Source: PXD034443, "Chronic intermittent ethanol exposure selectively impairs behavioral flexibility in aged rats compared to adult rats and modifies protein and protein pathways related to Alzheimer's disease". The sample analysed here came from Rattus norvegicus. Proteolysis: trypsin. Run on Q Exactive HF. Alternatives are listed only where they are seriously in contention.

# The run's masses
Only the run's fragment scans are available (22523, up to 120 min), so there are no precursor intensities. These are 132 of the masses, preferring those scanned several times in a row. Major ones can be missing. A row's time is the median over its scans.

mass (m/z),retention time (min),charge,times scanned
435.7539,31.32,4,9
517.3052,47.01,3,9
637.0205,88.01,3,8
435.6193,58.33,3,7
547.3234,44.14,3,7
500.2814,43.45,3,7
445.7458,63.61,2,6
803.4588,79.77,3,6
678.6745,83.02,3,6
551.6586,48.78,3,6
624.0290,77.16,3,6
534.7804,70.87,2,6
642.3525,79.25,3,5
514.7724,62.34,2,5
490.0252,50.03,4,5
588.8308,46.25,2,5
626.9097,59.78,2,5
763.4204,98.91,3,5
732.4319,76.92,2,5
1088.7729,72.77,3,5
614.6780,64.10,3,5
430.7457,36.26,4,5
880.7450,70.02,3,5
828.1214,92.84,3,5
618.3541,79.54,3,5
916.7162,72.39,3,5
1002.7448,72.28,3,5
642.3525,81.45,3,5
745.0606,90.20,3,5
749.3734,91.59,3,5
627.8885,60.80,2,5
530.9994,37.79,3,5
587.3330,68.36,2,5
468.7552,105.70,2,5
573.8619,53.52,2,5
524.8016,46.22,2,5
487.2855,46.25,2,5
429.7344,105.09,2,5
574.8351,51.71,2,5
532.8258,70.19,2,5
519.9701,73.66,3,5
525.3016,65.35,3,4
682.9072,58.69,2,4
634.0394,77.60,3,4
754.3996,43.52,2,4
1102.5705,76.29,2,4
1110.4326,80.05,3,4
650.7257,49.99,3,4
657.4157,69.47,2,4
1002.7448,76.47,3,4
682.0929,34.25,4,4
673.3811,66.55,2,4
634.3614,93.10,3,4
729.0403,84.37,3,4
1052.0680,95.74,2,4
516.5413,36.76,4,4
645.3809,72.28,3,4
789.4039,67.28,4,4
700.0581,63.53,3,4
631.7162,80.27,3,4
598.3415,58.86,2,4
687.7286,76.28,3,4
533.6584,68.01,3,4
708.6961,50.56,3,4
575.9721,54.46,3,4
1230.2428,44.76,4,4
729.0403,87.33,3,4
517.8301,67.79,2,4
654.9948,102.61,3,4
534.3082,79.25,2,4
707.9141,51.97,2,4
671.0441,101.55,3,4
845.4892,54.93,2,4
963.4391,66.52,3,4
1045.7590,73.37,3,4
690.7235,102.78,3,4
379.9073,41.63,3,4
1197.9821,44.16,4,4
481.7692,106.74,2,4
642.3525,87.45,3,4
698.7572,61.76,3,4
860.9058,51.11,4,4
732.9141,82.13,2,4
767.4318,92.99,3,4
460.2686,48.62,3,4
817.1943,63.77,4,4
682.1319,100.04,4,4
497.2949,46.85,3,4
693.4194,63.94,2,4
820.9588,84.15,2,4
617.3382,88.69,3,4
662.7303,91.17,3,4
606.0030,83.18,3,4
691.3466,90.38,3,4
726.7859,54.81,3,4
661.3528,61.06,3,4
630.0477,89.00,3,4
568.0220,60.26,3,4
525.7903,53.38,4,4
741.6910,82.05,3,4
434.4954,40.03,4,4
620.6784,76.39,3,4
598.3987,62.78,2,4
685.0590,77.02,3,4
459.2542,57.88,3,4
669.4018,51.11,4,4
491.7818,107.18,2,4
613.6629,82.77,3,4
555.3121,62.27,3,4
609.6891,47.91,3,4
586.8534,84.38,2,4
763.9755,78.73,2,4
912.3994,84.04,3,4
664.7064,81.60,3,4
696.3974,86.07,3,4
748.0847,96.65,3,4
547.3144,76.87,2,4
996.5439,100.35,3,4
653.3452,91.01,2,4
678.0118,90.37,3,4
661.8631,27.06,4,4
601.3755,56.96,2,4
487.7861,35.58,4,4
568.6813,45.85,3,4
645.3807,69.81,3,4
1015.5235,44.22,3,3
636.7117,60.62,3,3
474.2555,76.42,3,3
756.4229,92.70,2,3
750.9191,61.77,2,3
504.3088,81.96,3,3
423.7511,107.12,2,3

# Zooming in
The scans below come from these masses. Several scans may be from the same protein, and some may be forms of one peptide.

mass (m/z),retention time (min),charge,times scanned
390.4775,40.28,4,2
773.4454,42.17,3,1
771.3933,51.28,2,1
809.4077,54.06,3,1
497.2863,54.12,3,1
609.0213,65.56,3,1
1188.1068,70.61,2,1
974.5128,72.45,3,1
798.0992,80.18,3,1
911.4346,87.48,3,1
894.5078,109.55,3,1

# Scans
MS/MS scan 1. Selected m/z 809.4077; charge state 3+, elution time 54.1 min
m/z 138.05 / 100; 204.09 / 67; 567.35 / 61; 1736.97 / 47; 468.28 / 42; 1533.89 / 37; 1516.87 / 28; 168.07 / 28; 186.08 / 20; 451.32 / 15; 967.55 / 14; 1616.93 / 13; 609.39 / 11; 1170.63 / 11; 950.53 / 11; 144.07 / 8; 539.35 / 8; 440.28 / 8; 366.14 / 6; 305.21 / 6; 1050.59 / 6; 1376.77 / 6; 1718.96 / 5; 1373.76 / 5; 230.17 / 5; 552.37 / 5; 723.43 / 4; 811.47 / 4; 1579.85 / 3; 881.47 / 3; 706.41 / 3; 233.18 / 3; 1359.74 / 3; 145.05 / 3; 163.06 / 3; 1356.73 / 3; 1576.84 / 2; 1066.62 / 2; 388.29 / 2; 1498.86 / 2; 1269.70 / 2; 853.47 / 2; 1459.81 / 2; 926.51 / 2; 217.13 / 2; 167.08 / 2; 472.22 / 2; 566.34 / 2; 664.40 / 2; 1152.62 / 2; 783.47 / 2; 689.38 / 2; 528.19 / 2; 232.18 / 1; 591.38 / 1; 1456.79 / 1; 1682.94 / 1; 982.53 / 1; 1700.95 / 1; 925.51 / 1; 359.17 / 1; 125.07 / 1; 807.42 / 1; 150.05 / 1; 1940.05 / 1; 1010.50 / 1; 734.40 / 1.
Fragment annotation:
y1 +K[TMTpro] 451.32
y2 +T 552.37
y3 +G 609.39
y4 +N 723.43
y6 +PF 967.55
y7 +V 1066.62
b1 +[TMTpro]-Y 468.28
b2 +V 567.35
b3 +P 664.40
b4 +F 811.47
b5 +N 925.51
b6 +G 982.53
y3-H2O 591.38
y4-NH3 706.41
y5-NH3 853.47
y6-NH3 950.53
a1 440.28
a2 539.35
a4 783.47
HexNAc fragment 138.05
HexNAc fragment 144.07
HexNAc-2H2O 168.07
HexNAc-H2O 186.08
HexNAc 204.09
HexHexNAc 366.14
Hex2HexNAc 528.19
Y0 1533.89
Y1 1736.97
Y2 1940.05
internal-PFN 359.17
whole tag 305.21
Proposed peptide: [TMTpro]-YVPFN[Glycan:HexNAc2Hex3]GTK[TMTpro] (0.90)
Protein: Neurofascin (Nfasc, P97685)

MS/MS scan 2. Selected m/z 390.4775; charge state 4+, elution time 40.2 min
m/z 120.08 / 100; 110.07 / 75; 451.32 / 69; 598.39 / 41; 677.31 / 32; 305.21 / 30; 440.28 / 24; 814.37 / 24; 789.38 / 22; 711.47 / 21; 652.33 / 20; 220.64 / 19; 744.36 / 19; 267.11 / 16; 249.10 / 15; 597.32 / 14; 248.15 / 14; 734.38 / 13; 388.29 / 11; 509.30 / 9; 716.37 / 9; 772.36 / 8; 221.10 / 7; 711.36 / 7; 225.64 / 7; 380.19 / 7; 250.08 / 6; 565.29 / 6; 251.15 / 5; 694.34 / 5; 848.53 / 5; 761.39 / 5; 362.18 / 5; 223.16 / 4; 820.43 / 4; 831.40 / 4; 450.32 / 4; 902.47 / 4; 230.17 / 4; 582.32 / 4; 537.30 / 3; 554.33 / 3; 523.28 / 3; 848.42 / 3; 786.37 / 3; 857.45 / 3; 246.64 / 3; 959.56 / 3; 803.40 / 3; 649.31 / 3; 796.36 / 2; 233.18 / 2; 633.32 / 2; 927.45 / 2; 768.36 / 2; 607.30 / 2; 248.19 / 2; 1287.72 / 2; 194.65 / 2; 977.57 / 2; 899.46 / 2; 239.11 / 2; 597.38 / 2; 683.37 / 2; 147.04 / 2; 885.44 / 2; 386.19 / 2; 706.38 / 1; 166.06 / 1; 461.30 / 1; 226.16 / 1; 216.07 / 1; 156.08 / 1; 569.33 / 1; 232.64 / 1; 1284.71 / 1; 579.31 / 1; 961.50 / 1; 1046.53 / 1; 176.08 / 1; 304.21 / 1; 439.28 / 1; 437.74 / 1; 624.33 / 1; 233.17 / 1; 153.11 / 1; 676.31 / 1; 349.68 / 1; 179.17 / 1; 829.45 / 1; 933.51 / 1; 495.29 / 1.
Fragment annotation:
y1 +K[TMTpro] 451.32
y1++ 226.16
y2 +F 598.39
y3 +L 711.47
y4 +H 848.53
y5 +E 977.57
b2 +[TMTpro]-NY 582.32
b3 +E 711.36
b4 +H 848.42
b5 +L 961.50
y5-H2O 959.56
b2-NH3 565.29
b3-NH3 694.34
b4-NH3 831.40
a2 554.33
a3 683.37
a4 820.43
a5 933.51
internal-HL-CO 223.16
internal-EH-CO 239.11
internal-EH-H2O 249.10
internal-HL 251.15
internal-EH 267.11
internal-EHL-H2O 362.18
internal-EHL 380.19
Imm-H 110.07
Imm-F 120.08
whole tag 305.21
Proposed peptide: [TMTpro]-NYEHLFK[TMTpro] (0.99)
Protein: Presequence translocase associated motor 16 (Pam16, A0A8I5ZMD9)

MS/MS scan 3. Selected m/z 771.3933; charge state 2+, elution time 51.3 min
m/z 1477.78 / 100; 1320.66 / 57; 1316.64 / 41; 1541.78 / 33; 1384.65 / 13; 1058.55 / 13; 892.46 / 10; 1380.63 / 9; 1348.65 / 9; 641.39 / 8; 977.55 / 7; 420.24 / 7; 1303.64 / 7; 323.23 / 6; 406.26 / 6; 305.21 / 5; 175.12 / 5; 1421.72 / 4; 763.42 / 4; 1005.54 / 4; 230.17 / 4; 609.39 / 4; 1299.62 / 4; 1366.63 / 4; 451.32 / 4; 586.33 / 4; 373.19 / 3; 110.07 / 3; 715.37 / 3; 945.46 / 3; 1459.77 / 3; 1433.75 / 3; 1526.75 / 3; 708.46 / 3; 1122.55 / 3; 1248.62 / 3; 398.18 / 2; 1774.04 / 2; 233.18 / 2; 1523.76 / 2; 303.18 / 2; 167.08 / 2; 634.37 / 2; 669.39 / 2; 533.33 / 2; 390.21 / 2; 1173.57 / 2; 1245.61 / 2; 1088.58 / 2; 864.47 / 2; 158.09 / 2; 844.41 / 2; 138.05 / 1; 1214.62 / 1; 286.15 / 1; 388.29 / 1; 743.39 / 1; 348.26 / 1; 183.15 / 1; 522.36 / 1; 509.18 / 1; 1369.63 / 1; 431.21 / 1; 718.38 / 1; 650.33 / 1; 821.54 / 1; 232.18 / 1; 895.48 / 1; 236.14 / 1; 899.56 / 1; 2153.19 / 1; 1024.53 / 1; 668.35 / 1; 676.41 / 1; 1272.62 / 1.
Fragment annotation:
y1 +R 175.12
y3 +GA 303.18
y4 +S 390.21
y6 +IM[Oxidation] 650.33
y10 1122.55
b1 +[TMTpro]-D 420.24
b2 +I 533.33
b3 +T 634.37
b4 +E 763.42
b5 +E 892.46
b6 +I 1005.54
y1-NH3 158.09
y3-NH3 286.15
y4-NH3 373.19
y6-CH4SO 586.33
y7-CH4SO 715.37
y8-CH4SO 844.41
y9-CH4SO 945.46
y10-CH4SO 1058.55
b7-CH4SO 1088.58
a5 864.47
a6 977.55
precursor 1541.78
whole tag 305.21
Proposed peptide: [TMTpro]-DITEEIM[Oxidation]SGAR (0.90)
Protein: Eukaryotic translation initiation factor 4 gamma 1 (Eif4g1, D3ZU13)

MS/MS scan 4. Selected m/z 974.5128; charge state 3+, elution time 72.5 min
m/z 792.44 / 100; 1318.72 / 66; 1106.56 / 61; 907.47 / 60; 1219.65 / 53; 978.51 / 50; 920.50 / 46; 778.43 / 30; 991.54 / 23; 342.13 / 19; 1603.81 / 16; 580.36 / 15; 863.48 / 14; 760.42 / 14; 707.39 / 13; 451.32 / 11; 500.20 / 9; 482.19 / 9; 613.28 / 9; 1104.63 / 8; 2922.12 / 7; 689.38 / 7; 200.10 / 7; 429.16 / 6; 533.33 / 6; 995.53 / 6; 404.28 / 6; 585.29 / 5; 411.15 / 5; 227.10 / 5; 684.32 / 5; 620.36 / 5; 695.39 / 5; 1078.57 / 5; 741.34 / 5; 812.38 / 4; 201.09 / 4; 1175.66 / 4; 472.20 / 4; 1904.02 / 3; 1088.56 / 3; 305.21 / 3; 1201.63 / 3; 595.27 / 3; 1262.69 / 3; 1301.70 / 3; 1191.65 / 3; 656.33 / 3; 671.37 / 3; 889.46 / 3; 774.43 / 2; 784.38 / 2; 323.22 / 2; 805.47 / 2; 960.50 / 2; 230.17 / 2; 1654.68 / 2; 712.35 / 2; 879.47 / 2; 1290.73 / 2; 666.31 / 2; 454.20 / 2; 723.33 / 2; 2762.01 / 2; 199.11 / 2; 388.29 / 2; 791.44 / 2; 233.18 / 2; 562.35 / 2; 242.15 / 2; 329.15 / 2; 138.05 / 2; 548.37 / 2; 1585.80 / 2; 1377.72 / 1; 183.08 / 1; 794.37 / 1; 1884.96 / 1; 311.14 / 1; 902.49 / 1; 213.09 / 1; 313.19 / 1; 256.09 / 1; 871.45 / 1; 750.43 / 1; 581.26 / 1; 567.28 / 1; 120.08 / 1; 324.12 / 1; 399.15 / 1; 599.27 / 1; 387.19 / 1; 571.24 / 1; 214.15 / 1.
Fragment annotation:
y1 +K[TMTpro] 451.32
y2 +E 580.36
y3 +D 695.39
y4 +P 792.44
y5 +A 863.48
y6 +G 920.50
y7 +A 991.54
y8 +L 1104.63
y9 +A 1175.66
y10 +S 1262.69
y11 +D 1377.72
y13 +PE 1603.81
b1 +[TMTpro]-V 404.28
b2 +E 533.33
b3 +S 620.36
b4 +S 707.39
b5 +A 778.43
b6 +E 907.47
b7 +A 978.51
b8 +Q 1106.56
b9 +I 1219.65
b10 +V 1318.72
y2-H2O 562.35
y4-H2O 774.43
y6-H2O 902.49
y13-H2O 1585.80
b4-H2O 689.38
b5-H2O 760.42
b6-H2O 889.46
b7-H2O 960.50
b8-H2O 1088.56
b9-H2O 1201.63
b10-NH3 1301.70
a5 750.43
a6 879.47
a8 1078.57
a9 1191.65
a10 1290.73
internal-AE-H2O 183.08
internal-PE-CO 199.11
internal-AQ 200.10
internal-AE 201.09
internal-PD 213.09
internal-QI-CO 214.15
internal-PE 227.10
internal-QI 242.15
internal-EAQ-H2O 311.14
internal-AQI 313.19
internal-PED-H2O 324.12
internal-EAQ 329.15
internal-PED 342.13
internal-DSAL 387.19
internal-PEDS 429.16
internal-PEDSA 500.20
internal-PEDSAL 613.28
whole tag 305.21
Proposed peptide: [TMTpro]-VESSAEAQIVPEDSALAGAPDEK[TMTpro] (0.99)
Protein: Microtubule-associated protein (Map2, A0A8I6GHK9)

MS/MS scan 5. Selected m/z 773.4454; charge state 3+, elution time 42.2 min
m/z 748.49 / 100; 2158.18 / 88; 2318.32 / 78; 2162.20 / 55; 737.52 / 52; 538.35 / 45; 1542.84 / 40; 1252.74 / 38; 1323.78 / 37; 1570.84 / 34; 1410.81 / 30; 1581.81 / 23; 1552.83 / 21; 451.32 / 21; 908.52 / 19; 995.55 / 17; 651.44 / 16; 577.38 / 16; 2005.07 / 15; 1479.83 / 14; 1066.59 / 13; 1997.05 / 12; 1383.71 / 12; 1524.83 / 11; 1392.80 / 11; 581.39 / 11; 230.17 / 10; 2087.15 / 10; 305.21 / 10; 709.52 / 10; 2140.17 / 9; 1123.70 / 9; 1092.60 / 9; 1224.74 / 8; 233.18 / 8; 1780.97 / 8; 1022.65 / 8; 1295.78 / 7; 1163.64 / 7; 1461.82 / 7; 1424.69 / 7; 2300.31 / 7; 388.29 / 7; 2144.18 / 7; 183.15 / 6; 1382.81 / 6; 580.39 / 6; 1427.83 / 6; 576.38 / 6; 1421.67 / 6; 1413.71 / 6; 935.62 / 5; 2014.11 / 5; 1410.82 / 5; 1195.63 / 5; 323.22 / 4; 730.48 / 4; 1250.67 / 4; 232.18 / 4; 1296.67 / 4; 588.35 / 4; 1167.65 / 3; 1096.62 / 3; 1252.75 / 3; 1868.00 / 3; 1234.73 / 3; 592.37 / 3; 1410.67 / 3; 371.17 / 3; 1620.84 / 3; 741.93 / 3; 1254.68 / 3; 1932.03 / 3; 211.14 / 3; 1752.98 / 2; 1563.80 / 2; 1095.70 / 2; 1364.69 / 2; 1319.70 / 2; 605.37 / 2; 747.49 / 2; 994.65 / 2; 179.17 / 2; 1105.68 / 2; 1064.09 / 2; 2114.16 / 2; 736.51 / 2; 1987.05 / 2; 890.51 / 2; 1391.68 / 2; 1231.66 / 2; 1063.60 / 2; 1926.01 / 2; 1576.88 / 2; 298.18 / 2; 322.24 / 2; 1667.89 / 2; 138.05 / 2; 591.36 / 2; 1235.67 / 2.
Fragment annotation:
y1 +K[TMTpro] 451.32
y2 +S 538.35
y3 +L 651.44
y4 +P 748.49
y5 +C[Carbamidomethyl] 908.52
y6 +S 995.55
y7 +A 1066.59
y8 +E 1195.63
y9 +T 1296.67
y10 +S 1383.71
y12 +PT 1581.81
b1 +[TMTpro]-K[TMTpro] 737.52
b3 +PT 935.62
b4 +S 1022.65
b5 +T 1123.70
b6 +E 1252.74
b7 +A 1323.78
b8 +S 1410.81
b9 +C[Carbamidomethyl] 1570.84
b10 +P 1667.89
b11 +L 1780.97
b12 +S 1868.00
y4-H2O 730.48
y5-H2O 890.51
y12-H2O 1563.80
b5-H2O 1105.68
b6-H2O 1234.73
b8-H2O 1392.80
b9-H2O 1552.83
a1 709.52
a4 994.65
a5 1095.70
a6 1224.74
a7 1295.78
a8 1382.81
a9 1542.84
a11 1752.98
precursor 2318.32
internal-PL-CO 183.15
internal-PL 211.14
internal-PLS 298.18
internal-C[Carbamidomethyl]PL 371.17
whole tag 305.21
Proposed peptide: [TMTpro]-K[TMTpro]PTSTEASC[Carbamidomethyl]PLSK[TMTpro] (0.99)
Protein: Phosphatidylinositol 3,4,5-trisphosphate 5-phosphatase 2 (Inppl1, Q9WVR3)

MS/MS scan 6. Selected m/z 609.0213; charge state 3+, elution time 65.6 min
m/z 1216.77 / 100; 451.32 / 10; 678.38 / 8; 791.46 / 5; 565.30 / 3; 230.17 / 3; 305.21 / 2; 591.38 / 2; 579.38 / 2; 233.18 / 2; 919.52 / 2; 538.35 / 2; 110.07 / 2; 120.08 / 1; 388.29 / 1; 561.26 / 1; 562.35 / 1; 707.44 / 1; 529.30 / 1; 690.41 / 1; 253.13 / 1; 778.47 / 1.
Fragment annotation:
y1 +K[TMTpro] 451.32
y2 +Q 579.38
y3 +Q 707.44
y4 +A 778.47
b2 +[TMTpro]-ME 565.30
b3 +L 678.38
b4 +L 791.46
b5 +Q 919.52
y2-NH3 562.35
y3-NH3 690.41
whole tag 305.21
Proposed peptide: [TMTpro]-MELLQQAQQK[TMTpro] (0.99)
Protein: Janus kinase and microtubule interacting protein 1 (Jakmip1, A0A8L2Q2V8)

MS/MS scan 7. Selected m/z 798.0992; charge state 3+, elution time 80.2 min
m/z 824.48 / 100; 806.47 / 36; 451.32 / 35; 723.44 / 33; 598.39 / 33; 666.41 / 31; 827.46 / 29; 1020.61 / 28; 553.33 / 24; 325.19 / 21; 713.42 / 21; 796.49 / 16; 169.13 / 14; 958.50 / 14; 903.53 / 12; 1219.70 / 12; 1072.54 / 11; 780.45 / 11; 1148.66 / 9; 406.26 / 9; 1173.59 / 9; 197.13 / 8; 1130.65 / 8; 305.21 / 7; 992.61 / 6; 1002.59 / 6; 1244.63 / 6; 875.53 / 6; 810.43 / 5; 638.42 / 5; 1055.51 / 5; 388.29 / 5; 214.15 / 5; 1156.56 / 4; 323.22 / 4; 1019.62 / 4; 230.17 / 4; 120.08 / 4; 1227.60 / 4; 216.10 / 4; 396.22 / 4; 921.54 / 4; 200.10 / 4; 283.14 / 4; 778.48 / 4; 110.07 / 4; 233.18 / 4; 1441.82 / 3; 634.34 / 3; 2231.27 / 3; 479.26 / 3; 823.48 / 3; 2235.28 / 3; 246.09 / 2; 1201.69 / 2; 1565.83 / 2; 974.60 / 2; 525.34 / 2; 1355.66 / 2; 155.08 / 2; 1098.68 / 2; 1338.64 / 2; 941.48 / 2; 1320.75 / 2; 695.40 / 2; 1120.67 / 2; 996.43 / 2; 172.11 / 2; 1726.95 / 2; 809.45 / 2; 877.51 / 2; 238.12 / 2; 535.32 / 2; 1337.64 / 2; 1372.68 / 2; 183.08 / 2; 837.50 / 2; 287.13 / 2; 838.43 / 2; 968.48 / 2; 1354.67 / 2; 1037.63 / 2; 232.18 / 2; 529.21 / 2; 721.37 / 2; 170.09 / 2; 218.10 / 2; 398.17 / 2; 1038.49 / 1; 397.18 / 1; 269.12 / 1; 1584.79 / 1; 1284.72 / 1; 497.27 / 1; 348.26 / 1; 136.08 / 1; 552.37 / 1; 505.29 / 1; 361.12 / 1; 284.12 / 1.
Fragment annotation:
y1 +K[TMTpro] 451.32
y2 +F 598.39
y3 +D 713.42
y4 +N 827.46
y5 +M 958.50
y6 +N 1072.54
y7 +T 1173.59
y8 +A 1244.63
y9 +Q 1372.68
b1 +[TMTpro]-T 406.26
b2 +F 553.33
b3 +I 666.41
b4 +G 723.44
b5 +T 824.48
b6 +P 921.54
b7 +V 1020.61
b8 +Q 1148.66
b9 +A 1219.70
b10 +T 1320.75
b12 +NM 1565.83
y3-H2O 695.40
y4-H2O 809.45
y4-NH3 810.43
y5-NH3 941.48
y6-NH3 1055.51
y7-NH3 1156.56
y8-NH3 1227.60
y9-H2O 1354.67
y9-NH3 1355.66
b2-H2O 535.32
b5-H2O 806.47
b6-H2O 903.53
b7-H2O 1002.59
b8-H2O 1130.65
b9-H2O 1201.69
a2 525.34
a3 638.42
a5 796.49
a7 992.61
a8 1120.67
internal-PV-CO 169.13
internal-QA-CO 172.11
internal-PV 197.13
internal-QA 200.10
internal-TN 216.10
internal-NM-CO 218.10
internal-NM 246.09
internal-ATN-H2O 269.12
internal-ATN 287.13
internal-PVQ 325.19
internal-MND 361.12
internal-PVQA 396.22
internal-PVQAT 497.27
Imm-F 120.08
whole tag 305.21
Proposed peptide: [TMTpro]-TFIGTPVQATNMNDFK[TMTpro] (0.99)
Protein: Thioredoxin-like protein 1 (Txnl1, Q920J4)

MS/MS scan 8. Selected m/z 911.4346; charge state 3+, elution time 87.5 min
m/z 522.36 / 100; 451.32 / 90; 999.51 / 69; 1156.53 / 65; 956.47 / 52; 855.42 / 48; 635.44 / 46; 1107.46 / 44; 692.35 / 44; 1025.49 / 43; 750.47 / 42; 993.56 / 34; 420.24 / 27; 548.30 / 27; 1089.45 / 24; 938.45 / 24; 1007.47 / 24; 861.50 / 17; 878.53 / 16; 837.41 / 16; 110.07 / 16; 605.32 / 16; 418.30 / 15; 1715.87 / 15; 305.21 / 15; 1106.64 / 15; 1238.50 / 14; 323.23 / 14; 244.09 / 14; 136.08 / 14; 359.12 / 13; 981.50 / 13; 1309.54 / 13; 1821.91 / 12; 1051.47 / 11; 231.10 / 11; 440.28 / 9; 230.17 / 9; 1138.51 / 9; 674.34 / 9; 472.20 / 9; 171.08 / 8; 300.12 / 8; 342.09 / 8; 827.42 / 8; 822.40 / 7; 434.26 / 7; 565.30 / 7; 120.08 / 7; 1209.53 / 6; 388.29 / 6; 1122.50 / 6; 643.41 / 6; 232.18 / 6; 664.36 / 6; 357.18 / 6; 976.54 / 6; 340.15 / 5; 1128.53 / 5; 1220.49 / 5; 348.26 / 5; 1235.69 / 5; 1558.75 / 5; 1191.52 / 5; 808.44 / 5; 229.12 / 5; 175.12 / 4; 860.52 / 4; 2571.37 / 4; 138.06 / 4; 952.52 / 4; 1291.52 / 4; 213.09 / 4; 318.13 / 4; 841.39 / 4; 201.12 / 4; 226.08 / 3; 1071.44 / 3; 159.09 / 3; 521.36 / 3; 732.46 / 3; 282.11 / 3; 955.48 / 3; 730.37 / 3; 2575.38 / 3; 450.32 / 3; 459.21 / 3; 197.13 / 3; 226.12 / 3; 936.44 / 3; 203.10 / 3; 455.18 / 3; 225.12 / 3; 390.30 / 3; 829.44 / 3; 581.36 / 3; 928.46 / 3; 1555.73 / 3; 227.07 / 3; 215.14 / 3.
Fragment annotation:
y1 +K[TMTpro] 451.32
y2 +A 522.36
y3 +L 635.44
y4 +D 750.47
y5 +Q 878.53
y6 +D 993.56
y7 +L 1106.64
y8 +E 1235.69
b1 +[TMTpro]-D 420.24
b2 +Q 548.30
b3 +G 605.32
b4 +S 692.35
b5 +Y 855.42
b6 +T 956.47
b7 +C[Trioxidation] 1107.46
b8 +M 1238.50
b9 +A 1309.54
y4-H2O 732.46
y5-H2O 860.52
y5-NH3 861.50
y6-NH3 976.54
b4-H2O 674.34
b5-H2O 837.41
b6-H2O 938.45
b7-H2O 1089.45
b8-H2O 1220.49
b9-H2O 1291.52
a4 664.36
a5 827.42
a6 928.46
internal-LD-CO 201.12
internal-TE-CO 203.10
internal-TE-H2O 213.09
internal-LD 229.12
internal-TE 231.10
internal-DQ 244.09
internal-STE-H2O 300.12
internal-STE 318.13
internal-LDQ 357.18
internal-DQD 359.12
internal-TELD 459.21
internal-LDQD 472.20
Imm-Y 136.08
whole tag 305.21
Proposed peptide: [TMTpro]-DQGSYTC[Trioxidation]MASTELDQDLAK[TMTpro] (0.90)
Protein: Neurofascin (Nfasc, P97685)

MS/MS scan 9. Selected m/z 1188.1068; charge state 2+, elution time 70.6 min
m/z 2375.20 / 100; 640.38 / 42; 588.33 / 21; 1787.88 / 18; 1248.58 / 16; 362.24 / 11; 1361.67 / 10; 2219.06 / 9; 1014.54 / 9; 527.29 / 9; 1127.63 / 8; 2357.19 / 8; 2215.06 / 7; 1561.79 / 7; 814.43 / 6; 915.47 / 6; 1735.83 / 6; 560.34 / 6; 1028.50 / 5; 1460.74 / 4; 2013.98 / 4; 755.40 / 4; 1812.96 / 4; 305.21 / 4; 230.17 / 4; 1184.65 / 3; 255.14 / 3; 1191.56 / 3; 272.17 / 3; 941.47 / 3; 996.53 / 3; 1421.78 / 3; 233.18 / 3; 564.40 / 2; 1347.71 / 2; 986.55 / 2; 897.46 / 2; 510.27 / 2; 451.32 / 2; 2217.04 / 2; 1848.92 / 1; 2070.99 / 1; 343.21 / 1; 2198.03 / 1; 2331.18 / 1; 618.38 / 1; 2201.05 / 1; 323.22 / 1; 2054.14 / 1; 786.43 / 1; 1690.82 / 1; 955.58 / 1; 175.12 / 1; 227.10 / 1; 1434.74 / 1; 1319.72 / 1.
Fragment annotation:
y1 +R 175.12
y2 +P 272.17
y3 +A 343.21
y5 +PS 527.29
y6 +L 640.38
y7 +D 755.40
y9 +GE 941.47
y10 +S 1028.50
y11 +Y 1191.56
y12 +G 1248.58
y13 +I 1361.67
y14 +V 1460.74
y15 +T 1561.79
y16 +E 1690.82
y17 +P 1787.88
y19 +PE 2013.98
b1 +[TMTpro]-G 362.24
b3 +PE 588.33
b5 +PE 814.43
b6 +T 915.47
b7 +V 1014.54
b8 +I 1127.63
b9 +G 1184.65
b10 +Y 1347.71
b11 +S 1434.74
b14 +GED 1735.83
b15 +L 1848.92
y2-NH3 255.14
y5-NH3 510.27
b6-H2O 897.46
b7-H2O 996.53
a3 560.34
a5 786.43
a7 986.55
a10 1319.72
precursor 2375.20
internal-PE 227.10
whole tag 305.21
Proposed peptide: [TMTpro]-GPEPETVIGYSGEDLPSAPR (0.99)
Protein: Neurofascin (Nfasc, P97685)

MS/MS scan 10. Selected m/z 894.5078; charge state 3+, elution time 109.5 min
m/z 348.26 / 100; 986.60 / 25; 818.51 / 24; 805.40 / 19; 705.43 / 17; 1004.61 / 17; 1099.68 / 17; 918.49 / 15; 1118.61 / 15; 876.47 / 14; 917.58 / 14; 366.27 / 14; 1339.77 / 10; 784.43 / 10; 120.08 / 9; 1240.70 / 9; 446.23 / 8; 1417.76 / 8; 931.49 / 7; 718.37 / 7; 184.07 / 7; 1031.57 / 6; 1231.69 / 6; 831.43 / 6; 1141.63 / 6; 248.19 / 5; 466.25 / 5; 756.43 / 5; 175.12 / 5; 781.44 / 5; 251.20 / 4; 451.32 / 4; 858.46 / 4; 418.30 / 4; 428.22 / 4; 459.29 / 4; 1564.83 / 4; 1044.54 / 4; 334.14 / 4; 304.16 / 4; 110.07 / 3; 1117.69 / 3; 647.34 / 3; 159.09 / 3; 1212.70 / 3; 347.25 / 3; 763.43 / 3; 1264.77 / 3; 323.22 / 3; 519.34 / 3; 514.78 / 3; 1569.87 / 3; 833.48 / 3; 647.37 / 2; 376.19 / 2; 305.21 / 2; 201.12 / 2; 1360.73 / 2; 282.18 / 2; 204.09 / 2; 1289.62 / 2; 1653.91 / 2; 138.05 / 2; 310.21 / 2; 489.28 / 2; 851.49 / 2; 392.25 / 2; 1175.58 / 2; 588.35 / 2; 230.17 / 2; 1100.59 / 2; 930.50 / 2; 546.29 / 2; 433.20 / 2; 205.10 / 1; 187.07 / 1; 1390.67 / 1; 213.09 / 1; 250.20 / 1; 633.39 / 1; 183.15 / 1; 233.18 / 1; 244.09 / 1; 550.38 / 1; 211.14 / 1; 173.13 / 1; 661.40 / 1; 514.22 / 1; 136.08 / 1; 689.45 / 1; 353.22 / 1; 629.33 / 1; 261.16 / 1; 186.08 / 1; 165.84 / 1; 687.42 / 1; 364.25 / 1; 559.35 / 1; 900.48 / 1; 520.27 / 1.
Fragment annotation:
y1 +R 175.12
y2 +E 304.16
y3 +E 433.20
y4 +L 546.29
y5 +T 647.34
y6 +A 718.37
y7 +S 805.40
y8 +I 918.49
y9 +L 1031.57
y10 +S 1118.61
y11 +L 1231.69
y12 +E 1360.73
y13 +G 1417.76
y14 +F 1564.83
b1 +[TMTpro]-L 418.30
b2 +T 519.34
b3 +W 705.43
b4 +L 818.51
b5 +V 917.58
b6 +S 1004.61
b7 +L 1117.69
b8 +F 1264.77
y5-H2O 629.33
y8-H2O 900.48
y10-H2O 1100.59
b3-H2O 687.42
b6-H2O 986.60
b7-H2O 1099.68
internal-SL-CO 173.13
internal-GE 187.07
internal-SL 201.12
internal-FG 205.10
internal-LF 261.16
internal-FGE 334.14
Imm-F 120.08
Imm-W 159.09
whole tag 305.21
Proposed peptide: [TMTpro]-LTWLVSLFGELSLISATLEER (0.99)
Protein: Biliverdin reductase A (Blvra, P46844)

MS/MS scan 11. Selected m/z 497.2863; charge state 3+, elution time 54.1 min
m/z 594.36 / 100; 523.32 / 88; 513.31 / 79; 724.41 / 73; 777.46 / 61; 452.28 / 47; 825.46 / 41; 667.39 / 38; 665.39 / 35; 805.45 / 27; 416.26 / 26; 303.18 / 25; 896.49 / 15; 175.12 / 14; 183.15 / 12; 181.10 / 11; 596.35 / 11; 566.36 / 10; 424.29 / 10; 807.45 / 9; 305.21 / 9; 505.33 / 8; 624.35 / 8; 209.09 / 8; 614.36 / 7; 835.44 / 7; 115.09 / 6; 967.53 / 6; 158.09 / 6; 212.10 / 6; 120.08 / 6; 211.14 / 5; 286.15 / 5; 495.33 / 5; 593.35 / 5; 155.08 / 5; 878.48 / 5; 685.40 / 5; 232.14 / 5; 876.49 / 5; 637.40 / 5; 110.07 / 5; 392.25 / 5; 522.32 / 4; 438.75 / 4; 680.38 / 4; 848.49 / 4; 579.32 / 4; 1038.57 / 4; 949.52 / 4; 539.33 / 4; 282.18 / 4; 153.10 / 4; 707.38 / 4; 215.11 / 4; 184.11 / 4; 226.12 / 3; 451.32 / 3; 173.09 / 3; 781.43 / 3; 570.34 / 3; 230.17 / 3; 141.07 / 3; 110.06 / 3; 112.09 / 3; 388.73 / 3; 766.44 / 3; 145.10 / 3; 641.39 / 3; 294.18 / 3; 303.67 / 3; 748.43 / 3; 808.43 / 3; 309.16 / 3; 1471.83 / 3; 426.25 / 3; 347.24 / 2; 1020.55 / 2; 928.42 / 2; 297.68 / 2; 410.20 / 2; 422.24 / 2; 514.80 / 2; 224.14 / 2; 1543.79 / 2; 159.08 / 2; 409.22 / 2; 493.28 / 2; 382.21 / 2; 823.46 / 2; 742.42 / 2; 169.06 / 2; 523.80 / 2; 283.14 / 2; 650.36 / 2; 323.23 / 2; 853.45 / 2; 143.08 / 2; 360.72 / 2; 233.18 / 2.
Fragment annotation:
y1 +R 175.12
y2 +G 232.14
y3 +A 303.18
y4 +I 416.26
y5 +P 513.31
y6 +T[Dehydrated] 596.35
y7 +A 667.39
y8 +G 724.41
y9 +T 825.46
y10 +A 896.49
y11 +A 967.53
y12 +A 1038.57
b1 +[TMTpro]-F 452.28
b2 +A 523.32
b3 +A 594.36
b4 +A 665.39
b5 +T 766.44
b6 +G 823.46
y1-NH3 158.09
y2-NH3 215.11
y3-NH3 286.15
y6-NH3 579.32
y7-NH3 650.36
y8-NH3 707.38
y9-H2O 807.45
y9-NH3 808.43
y10-H2O 878.48
y11-H2O 949.52
y12-H2O 1020.55
b5-H2O 748.43
b6-H2O 805.45
b7-H2O 876.49
a1 424.29
a2 495.33
a3 566.36
a4 637.40
internal-AA-CO 115.09
internal-TG-H2O 141.07
internal-AA 143.08
internal-AT-CO 145.10
internal-T[Dehydrated]P-CO 153.10
internal-AT[Dehydrated] 155.08
internal-TG 159.08
internal-AT 173.09
internal-T[Dehydrated]P 181.10
internal-PI-CO 183.15
internal-PI 211.14
internal-GAT[Dehydrated] 212.10
internal-PIA 282.18
internal-T[Dehydrated]PI 294.18
internal-GAT[Dehydrated]P 309.16
Imm-R-NH3 112.09
Imm-F 120.08
whole tag 305.21
Proposed peptide: [TMTpro]-FAAATGAT[Dehydrated]PIAGR (0.50)
Protein: Small ribosomal subunit protein uS2 (Rpsa, P38983), if the peptide is right

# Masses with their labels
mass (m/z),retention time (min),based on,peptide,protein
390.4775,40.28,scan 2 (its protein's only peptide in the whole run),[TMTpro]-NYEHLFK[TMTpro],Pam16 (rests on one peptide)
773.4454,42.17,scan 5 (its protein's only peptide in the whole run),[TMTpro]-K[TMTpro]PTSTEASC[Carbamidomethyl]PLSK[TMTpro],Inppl1 (rests on one peptide)
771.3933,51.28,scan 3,[TMTpro]-DITEEIM[Oxidation]SGAR,Eif4g1
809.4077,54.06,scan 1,[TMTpro]-YVPFN[Glycan:HexNAc2Hex3]GTK[TMTpro],Nfasc
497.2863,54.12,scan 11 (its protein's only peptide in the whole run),[TMTpro]-FAAATGAT[Dehydrated]PIAGR (only a guess),"Rpsa, if the peptide is right (rests on one peptide)"
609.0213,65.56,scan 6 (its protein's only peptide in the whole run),[TMTpro]-MELLQQAQQK[TMTpro],Jakmip1 (rests on one peptide)
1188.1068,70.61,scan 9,[TMTpro]-GPEPETVIGYSGEDLPSAPR,Nfasc
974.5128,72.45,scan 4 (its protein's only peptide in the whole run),[TMTpro]-VESSAEAQIVPEDSALAGAPDEK[TMTpro],Map2 (rests on one peptide)
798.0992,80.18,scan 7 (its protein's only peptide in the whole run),[TMTpro]-TFIGTPVQATNMNDFK[TMTpro],Txnl1 (rests on one peptide)
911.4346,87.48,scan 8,[TMTpro]-DQGSYTC[Trioxidation]MASTELDQDLAK[TMTpro],Nfasc
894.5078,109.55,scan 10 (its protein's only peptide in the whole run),[TMTpro]-LTWLVSLFGELSLISATLEER,Blvra (rests on one peptide)

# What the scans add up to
- Scans 1, 8 and 9: 3 peptides of Neurofascin (Nfasc, P97685). These scans cover residues 586-604, 810-829 and 862-869 of its 1240 residues.